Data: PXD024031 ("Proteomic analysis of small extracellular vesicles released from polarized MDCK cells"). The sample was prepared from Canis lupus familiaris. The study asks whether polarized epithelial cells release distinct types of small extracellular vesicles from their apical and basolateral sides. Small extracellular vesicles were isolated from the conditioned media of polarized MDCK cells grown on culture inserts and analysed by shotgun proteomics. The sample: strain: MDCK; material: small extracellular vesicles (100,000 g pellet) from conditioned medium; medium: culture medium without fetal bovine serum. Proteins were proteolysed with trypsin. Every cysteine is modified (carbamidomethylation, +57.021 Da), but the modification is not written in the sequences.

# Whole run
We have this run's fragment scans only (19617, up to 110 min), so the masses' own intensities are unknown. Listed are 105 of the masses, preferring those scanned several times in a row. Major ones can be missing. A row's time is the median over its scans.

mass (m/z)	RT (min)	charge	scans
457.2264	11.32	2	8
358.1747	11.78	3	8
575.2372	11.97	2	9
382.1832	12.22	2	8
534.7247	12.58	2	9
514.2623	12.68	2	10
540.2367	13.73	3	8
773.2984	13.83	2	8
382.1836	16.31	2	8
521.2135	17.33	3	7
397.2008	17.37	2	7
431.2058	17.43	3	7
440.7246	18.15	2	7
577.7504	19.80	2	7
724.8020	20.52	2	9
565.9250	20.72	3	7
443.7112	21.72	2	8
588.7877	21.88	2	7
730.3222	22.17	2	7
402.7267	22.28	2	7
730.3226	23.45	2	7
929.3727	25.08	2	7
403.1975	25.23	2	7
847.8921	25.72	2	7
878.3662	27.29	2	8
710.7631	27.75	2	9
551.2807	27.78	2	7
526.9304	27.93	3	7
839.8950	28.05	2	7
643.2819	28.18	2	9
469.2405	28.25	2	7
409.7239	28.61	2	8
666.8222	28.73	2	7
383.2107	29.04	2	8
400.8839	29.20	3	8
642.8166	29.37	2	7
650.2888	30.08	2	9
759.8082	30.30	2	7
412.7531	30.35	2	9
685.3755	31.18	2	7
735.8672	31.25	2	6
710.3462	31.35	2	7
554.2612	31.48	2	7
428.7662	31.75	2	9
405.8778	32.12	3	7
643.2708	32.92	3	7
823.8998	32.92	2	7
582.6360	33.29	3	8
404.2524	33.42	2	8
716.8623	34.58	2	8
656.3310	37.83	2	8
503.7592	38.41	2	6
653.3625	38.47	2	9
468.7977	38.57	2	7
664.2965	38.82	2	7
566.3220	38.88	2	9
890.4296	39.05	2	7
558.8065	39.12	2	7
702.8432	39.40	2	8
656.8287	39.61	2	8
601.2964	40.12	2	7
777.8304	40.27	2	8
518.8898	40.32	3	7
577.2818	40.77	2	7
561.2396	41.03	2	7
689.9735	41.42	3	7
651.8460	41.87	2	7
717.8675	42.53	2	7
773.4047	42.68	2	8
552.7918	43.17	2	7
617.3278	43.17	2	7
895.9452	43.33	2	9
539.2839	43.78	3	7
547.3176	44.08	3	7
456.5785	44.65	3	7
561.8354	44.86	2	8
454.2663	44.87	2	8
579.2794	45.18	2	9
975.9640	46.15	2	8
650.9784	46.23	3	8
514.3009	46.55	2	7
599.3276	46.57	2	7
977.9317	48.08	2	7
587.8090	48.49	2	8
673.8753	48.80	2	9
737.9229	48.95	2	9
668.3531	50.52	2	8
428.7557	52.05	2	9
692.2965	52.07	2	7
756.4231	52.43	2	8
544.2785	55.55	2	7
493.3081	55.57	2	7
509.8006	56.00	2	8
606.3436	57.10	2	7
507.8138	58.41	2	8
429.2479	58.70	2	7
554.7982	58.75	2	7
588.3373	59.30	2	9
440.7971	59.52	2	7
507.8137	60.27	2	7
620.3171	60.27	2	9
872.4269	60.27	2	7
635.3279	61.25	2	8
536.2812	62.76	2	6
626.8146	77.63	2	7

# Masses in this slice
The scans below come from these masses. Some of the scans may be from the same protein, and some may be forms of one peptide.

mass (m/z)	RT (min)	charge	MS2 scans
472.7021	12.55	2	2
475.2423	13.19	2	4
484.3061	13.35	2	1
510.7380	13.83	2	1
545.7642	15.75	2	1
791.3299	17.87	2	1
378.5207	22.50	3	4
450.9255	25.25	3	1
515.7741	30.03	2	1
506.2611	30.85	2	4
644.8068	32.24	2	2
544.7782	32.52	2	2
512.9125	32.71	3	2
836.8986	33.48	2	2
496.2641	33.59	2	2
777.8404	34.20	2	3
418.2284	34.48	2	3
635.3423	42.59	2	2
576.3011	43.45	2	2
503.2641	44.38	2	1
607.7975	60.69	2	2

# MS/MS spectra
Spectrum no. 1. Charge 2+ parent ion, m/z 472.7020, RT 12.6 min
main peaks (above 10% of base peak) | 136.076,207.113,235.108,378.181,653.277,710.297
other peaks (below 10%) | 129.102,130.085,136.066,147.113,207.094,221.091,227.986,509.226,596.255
Fragment matches:
ion	m/z
y1-H2O	129.102
y1-NH3	130.085
immonium Y	136.076
y1	147.113
a2	207.113
internal-YG	221.091
b2	235.108
y3	378.181
y4	509.226
y5	596.255
y6	653.277
y7	710.297
Peptide matches: {"AYGGSMCAK": 0.99}

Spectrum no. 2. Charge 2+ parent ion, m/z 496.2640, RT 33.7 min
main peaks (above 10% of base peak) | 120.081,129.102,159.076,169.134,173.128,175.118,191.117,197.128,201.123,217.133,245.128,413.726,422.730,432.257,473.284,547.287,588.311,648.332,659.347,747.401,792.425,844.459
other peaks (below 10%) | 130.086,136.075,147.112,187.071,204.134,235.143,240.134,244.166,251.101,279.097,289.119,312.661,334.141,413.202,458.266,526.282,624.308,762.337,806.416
Fragment matches:
ion	m/z
immonium F	120.081
internal-PV-CO	169.134
internal-VT-CO	173.128
y1	175.118
internal-PV	197.128
internal-VT	201.123
a2	217.133
b2	245.128
internal-PVTD	413.202
y8-H2O²⁺	413.726
y8²⁺	422.730
y4	432.257
y5	547.287
y6	648.332
y7	747.401
y8	844.459
Peptide matches: {"FPVTDAVSR": 0.99}
Likely interfering peptide: DAFADAVQR (2+), giving b2 187.071, b3 334.141, y4 473.284, y5 588.311, y6 659.347, y7 806.416

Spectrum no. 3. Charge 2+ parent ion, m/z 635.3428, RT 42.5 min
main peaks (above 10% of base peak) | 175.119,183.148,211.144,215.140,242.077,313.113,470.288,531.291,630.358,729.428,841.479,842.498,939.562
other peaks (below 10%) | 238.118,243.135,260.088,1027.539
Fragment matches:
ion	m/z
y1	175.119
internal-PL-CO	183.148
internal-PL	211.144
b3-H2O	242.077
b3	260.088
b4-H2O	313.113
y8²⁺	470.288
y4	531.291
y5	630.358
y6	729.428
y7	842.498
y8	939.562
Peptide matches: {"DGSAPLVVEQVR": 0.99}

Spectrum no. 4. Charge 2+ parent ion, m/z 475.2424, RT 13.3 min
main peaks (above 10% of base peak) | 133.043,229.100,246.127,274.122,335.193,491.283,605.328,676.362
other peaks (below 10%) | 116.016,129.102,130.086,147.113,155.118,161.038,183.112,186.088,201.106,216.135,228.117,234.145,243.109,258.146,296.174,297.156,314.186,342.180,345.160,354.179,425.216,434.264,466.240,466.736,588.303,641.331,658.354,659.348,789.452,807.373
Fragment matches:
ion	m/z
y1-H2O	129.102
y1-NH3	130.086
a1	133.043
y1	147.113
internal-AN	186.088
y2-H2O	216.135
y2	234.145
internal-ANG	243.109
a2	246.127
internal-GVT	258.146
b2	274.122
y3	335.193
internal-ANGV	342.180
b3	345.160
y4	434.264
precursor-H2O²⁺	466.240
precursor-NH3²⁺	466.736
y5	491.283
y6-NH3	588.303
y6	605.328
y7-H2O	658.354
y7	676.362
y8	789.452
Peptide matches: {"CIANGVTSK": 0.99}

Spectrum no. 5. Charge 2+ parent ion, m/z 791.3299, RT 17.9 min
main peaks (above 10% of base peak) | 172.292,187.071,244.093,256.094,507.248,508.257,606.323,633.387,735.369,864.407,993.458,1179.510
Fragment matches:
ion	m/z
internal-GE	187.071
internal-GEG	244.093
b3-H2O	256.094
y5	507.248
y6	606.323
y7	735.369
y8	864.407
y9	993.458
y11	1179.510
Peptide matches: {"ESGEGEEEEVGSTSR": 0.90}

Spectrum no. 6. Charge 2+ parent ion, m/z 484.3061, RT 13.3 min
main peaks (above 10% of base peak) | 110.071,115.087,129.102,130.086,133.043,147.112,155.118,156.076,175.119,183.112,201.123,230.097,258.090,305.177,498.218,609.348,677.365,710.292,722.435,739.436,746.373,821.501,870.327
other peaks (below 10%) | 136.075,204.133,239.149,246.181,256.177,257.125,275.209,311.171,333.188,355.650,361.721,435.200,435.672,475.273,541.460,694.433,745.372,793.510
Fragment matches:
ion	m/z
y1-H2O	129.102
y1-NH3	130.086
y1	147.112
b2-NH3	239.149
y2	246.181
b2	256.177
b5²⁺	305.177
b6²⁺	361.721
b5	609.348
a6	694.433
b6	722.435
a7	793.510
b7	821.501
Peptide matches: {"VRPQQLVK": 0.50, "anything else": 0.50}

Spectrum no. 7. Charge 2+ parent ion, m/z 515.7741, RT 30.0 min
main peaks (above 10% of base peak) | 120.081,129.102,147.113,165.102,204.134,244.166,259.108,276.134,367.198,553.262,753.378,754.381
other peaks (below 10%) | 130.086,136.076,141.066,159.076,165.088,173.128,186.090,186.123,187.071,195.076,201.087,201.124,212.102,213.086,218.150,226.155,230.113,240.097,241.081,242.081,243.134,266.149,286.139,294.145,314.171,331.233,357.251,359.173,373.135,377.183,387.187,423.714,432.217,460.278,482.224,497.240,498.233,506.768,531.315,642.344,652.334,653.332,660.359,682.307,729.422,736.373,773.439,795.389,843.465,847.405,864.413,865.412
Fragment matches:
ion	m/z
y1-H2O	129.102
y1-NH3	130.086
y1	147.113
y2-NH3	201.124
y2	218.150
a2	230.113
b2-H2O	240.097
b2-NH3	241.081
internal-LEA	314.171
y3	331.233
y4	460.278
b4-H2O	482.224
precursor-H2O²⁺	506.768
y5	531.315
b5-H2O	553.262
y6-H2O	642.344
y6	660.359
b6-H2O	682.307
y7	773.439
b7-H2O	795.389
Peptide matches: {"QELEAELAK": 0.99}

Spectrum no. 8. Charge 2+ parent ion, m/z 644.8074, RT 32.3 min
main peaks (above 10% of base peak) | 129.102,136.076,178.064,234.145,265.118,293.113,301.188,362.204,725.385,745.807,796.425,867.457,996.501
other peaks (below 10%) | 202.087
Fragment matches:
ion	m/z
y1-H2O	129.102
immonium Y	136.076
y2	234.145
a2	265.118
b2	293.113
y3	362.204
y6	725.385
y7	796.425
y8	867.457
y9	996.501
Peptide matches: {"YEEAASYIQSK": 0.99}

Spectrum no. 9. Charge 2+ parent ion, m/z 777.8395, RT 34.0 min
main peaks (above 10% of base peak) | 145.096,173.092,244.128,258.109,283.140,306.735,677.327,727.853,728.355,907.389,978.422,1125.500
Fragment matches:
ion	m/z
a2	145.096
b2	173.092
b3	244.128
internal-AGE	258.109
b4-H2O	283.140
y6	677.327
y8	907.389
y9	978.422
y10	1125.500
Peptide matches: {"TAAGEFADDPCSSVK": 0.90}

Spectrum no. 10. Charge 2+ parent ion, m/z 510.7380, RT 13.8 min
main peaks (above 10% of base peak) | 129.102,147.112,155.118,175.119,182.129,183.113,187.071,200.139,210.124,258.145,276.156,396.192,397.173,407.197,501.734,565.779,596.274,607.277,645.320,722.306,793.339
Fragment matches:
ion	m/z
y1-H2O	129.102
y1	147.112
internal-AD	187.071
a2	200.139
b2-H2O	210.124
y2-H2O	258.145
y2	276.156
b4-H2O	396.192
y7²⁺	397.173
y3	407.197
precursor-H2O²⁺	501.734
b6-H2O	596.274
y5	607.277
y6	722.306
y7	793.339
Peptide matches: {"QVADAEMEK": 0.99}

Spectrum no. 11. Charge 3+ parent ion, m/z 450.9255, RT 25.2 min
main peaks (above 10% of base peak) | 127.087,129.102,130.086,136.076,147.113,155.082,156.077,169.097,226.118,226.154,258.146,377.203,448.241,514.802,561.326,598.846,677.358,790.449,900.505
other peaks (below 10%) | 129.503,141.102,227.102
Fragment matches:
ion	m/z
a2	127.087
y1-H2O	129.102
y1-NH3	130.086
internal-PA-CO	141.102
y1	147.113
b2	155.082
internal-PA	169.097
b3	226.118
internal-PK	226.154
internal-PE	227.102
y2-H2O	258.146
y3	377.203
y4	448.241
y9²⁺	514.802
y5	561.326
y11²⁺	598.846
b7	677.358
b8	790.449
y8	900.505
Peptide matches: {"GPAPKPELIATEK": 0.99}

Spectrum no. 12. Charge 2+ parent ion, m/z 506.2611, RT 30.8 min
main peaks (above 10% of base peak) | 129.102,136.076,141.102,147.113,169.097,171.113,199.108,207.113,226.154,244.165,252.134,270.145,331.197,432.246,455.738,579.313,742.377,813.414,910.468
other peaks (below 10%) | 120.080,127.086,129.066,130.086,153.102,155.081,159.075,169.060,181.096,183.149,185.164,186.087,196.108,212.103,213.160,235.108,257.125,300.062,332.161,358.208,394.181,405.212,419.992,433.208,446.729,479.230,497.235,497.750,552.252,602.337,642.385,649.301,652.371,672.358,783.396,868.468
Fragment matches:
ion	m/z
immonium F	120.080
y1-H2O	129.102
y1-NH3	130.086
immonium Y	136.076
internal-PA-CO	141.102
y1	147.113
internal-PA	169.097
a2	171.113
b2-H2O	181.096
b2	199.108
internal-AY-CO	207.113
y2-H2O	226.154
internal-AY	235.108
y2	244.165
b3-H2O	252.134
b3	270.145
y3	331.197
internal-PAY	332.161
a4	405.212
y4	432.246
b4	433.208
y8-H2O²⁺	446.729
y8²⁺	455.738
internal-PAYF	479.230
precursor-NH3²⁺	497.750
y5	579.313
y6	742.377
y7	813.414
y8	910.468
Peptide matches: {"TPAYFTSPK": 0.99}

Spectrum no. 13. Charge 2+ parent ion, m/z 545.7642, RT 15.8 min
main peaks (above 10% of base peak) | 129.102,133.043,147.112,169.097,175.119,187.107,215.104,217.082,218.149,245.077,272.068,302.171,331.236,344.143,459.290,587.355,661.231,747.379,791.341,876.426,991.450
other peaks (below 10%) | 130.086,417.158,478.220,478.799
Fragment matches:
ion	m/z
y1-H2O	129.102
y1-NH3	130.086
immonium C(cam)	133.043
y1	147.112
a2	187.107
b2	215.104
internal-DE-CO	217.082
y2	218.149
internal-DE	245.077
y3	331.236
b3	344.143
internal-CQQ	417.158
y4	459.290
y5	587.355
y6	747.379
y7	876.426
y8	991.450
Peptide matches: {"VDECQQLAK": 0.99}

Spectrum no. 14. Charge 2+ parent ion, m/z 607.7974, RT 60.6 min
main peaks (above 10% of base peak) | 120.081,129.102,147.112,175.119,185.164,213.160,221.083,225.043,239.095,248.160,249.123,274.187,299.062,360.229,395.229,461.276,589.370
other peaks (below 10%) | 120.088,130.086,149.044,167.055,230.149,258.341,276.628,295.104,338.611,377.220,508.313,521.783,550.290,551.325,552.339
Fragment matches: none made
Peptide matches: no reliable match

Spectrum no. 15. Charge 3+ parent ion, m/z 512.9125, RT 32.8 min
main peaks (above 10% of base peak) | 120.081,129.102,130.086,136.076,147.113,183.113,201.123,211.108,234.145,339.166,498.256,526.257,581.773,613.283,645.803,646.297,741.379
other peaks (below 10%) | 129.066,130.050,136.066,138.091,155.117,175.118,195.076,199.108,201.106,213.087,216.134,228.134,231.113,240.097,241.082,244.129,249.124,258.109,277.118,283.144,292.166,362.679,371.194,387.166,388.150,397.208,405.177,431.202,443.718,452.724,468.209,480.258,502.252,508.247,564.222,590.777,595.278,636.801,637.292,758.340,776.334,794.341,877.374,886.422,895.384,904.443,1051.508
Fragment matches:
ion	m/z
immonium F	120.081
y1-H2O	129.102
y1-NH3	130.086
immonium Y	136.076
y1	147.113
y3²⁺	199.108
a2	201.123
b2-H2O	211.108
y2-H2O	216.134
internal-VQ	228.134
y2	234.145
internal-QE-H2O	240.097
internal-KD	244.129
internal-EF-CO	249.124
internal-QE	258.109
internal-EF	277.118
internal-YK	292.166
b3-H2O	339.166
y6-NH3²⁺	362.679
y6²⁺	371.194
internal-QEF-H2O	387.166
y3	397.208
internal-QEF	405.177
y7-H2O²⁺	443.718
y7²⁺	452.724
b4-H2O	468.209
y4	498.256
y8²⁺	526.257
y9-H2O²⁺	581.773
y9²⁺	590.777
y5-H2O	595.278
y5	613.283
y10-H2O²⁺	645.803
y10-NH3²⁺	646.297
y6	741.379
y7-H2O	886.422
y7	904.443
y8	1051.508
Peptide matches: {"EVQEFYKDTYSK": 0.99}

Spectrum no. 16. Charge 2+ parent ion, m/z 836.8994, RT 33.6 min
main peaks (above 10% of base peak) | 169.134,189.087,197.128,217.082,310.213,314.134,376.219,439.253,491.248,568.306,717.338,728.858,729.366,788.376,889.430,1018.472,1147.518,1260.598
Fragment matches:
ion	m/z
internal-PV-CO	169.134
a2	189.087
internal-PV	197.128
b2	217.082
internal-PVL	310.213
b3	314.134
y3	376.219
internal-EPVL	439.253
y4	491.248
y6	717.338
y13²⁺	728.858
y7	788.376
y8	889.430
y9	1018.472
y10	1147.518
y11	1260.598
Peptide matches: {"SEPVLEETAPEDTQK": 0.99}

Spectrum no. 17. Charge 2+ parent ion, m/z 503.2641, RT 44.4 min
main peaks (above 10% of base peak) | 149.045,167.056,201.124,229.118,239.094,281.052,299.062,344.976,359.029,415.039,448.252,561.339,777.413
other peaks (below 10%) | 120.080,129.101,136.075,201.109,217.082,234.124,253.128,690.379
Fragment matches:
ion	m/z
a2	201.124
b2	229.118
y4	448.252
y5	561.339
y6	690.379
y7	777.413
Peptide matches: {"DLSELSSVR": 0.99}

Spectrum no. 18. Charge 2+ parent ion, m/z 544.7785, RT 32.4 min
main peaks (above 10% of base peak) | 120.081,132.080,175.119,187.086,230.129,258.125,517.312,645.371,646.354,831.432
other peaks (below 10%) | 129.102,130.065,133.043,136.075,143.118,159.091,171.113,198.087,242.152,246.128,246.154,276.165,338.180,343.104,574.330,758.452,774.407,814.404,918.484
Fragment matches:
ion	m/z
immonium W	159.091
y1	175.119
a2	230.129
internal-QL	242.152
b2	258.125
y2	276.165
y4	517.312
y5	646.354
y6	774.407
y7-NH3	814.404
y7	831.432
Peptide matches: {"AWGQEQLTR": 0.99}

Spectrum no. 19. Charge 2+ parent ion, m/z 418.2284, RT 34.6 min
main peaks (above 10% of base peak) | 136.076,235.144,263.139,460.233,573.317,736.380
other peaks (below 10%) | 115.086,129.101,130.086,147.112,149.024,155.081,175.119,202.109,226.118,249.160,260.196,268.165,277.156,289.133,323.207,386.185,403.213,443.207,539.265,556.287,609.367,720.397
Fragment matches:
ion	m/z
immonium Y	136.076
internal-GP	155.081
y1	175.119
a2	235.144
internal-YL-CO	249.160
b2	263.139
internal-LGP	268.165
internal-YL	277.156
y2-NH3	289.133
y3-NH3	386.185
y3	403.213
y4-NH3	443.207
y4	460.233
y5-NH3	556.287
y5	573.317
y6	736.380
Peptide matches: {"VYLGPMR": 0.99}

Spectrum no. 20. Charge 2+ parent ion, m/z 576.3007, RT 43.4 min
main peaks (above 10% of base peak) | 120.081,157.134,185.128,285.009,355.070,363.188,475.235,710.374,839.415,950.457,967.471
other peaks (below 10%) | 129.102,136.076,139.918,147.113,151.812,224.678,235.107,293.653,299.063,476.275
Fragment matches:
ion	m/z
immonium F	120.081
y1-H2O	129.102
y1	147.113
a2	157.134
b2	185.128
internal-SF	235.107
y3	363.188
y8-H2O²⁺	475.235
y4	476.275
y6	710.374
y7	839.415
y8-NH3	950.457
y8	967.471
Peptide matches: {"ALQESFLSEK": 0.99}

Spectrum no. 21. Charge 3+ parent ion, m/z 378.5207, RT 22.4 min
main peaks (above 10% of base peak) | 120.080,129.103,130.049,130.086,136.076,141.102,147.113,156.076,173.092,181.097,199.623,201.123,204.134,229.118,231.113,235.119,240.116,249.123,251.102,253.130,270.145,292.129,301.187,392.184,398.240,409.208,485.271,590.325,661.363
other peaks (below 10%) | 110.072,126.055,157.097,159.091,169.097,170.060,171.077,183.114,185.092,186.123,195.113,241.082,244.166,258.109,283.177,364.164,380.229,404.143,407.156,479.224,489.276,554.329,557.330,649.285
Fragment matches:
ion	m/z
y1-H2O	129.103
y1-NH3	130.086
immonium Y	136.076
y1	147.113
internal-SP-CO	157.097
internal-SP	185.092
y2-H2O	186.123
internal-PP	195.113
y4²⁺	199.623
a2	201.123
y2	204.134
b2	229.118
internal-QE	258.109
y3-H2O	283.177
internal-YQ	292.129
y3	301.187
y4-H2O	380.229
b3	392.184
y4	398.240
internal-DYQ	407.156
y5	485.271
b5	649.285
Peptide matches: {"LDYQESPPGK": 0.99}

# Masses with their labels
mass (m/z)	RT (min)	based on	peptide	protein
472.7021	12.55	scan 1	AYGGSMCAK	RPL34
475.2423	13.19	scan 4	CIANGVTSK	STC1
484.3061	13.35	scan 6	VRPQQLVK (uncertain)	ITIH4 of Bos taurus, a contaminant, if the peptide is right
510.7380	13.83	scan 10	QVADAEMEK	PLEC
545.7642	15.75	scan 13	VDECQQLAK	PLEC
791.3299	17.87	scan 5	ESGEGEEEEVGSTSR	LRRC47
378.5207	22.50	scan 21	LDYQESPPGK	ITIH4 of Bos taurus, a contaminant
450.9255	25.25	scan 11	GPAPKPELIATEK	CD2AP
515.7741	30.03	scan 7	QELEAELAK	PLEC
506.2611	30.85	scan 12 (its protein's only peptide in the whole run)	TPAYFTSPK	HS3ST1 (rests on one peptide)
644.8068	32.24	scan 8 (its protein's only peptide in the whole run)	YEEAASYIQSK	GNAI2 (rests on one peptide)
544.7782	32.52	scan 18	AWGQEQLTR	bst2-1
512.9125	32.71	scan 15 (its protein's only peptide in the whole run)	EVQEFYKDTYSK	CD9 (rests on one peptide)
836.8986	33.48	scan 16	SEPVLEETAPEDTQK	Ras GTPase-activating protein-binding protein 1 (A0A8C0M5N2)
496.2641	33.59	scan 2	FPVTDAVSR	PLEC
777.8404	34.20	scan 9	TAAGEFADDPCSSVK	CTNNA1
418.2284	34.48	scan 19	VYLGPMR	ITIH4 of Bos taurus, a contaminant
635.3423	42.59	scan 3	DGSAPLVVEQVR	LRRC47
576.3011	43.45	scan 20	ALQESFLSEK	PLEC
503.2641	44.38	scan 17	DLSELSSVR	PLEC
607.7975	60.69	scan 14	not assigned	-

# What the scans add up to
- Scans 2, 7, 10, 13, 17 and 20: 6 peptides of Plectin (PLEC, A0A8P0N4L2). These scans cover residues 1421-1429, 1907-1915, 2317-2325, 2646-2655, 3496-3504 and 4486-4494 of its 4703 residues.
- Scans 3 and 5: 2 peptides of Leucine rich repeat containing 47 (LRRC47, A0A8P0SNM0). These scans cover residues 424-438 and 675-686 of its 715 residues.
- Scans 19 and 21: 2 peptides of Inter-alpha-trypsin inhibitor heavy chain H4 (ITIH4, Q3T052, Bos taurus), a common contaminant. These scans cover residues 619-625 and 898-907 of its 916 residues. Scan 6 may belong here too.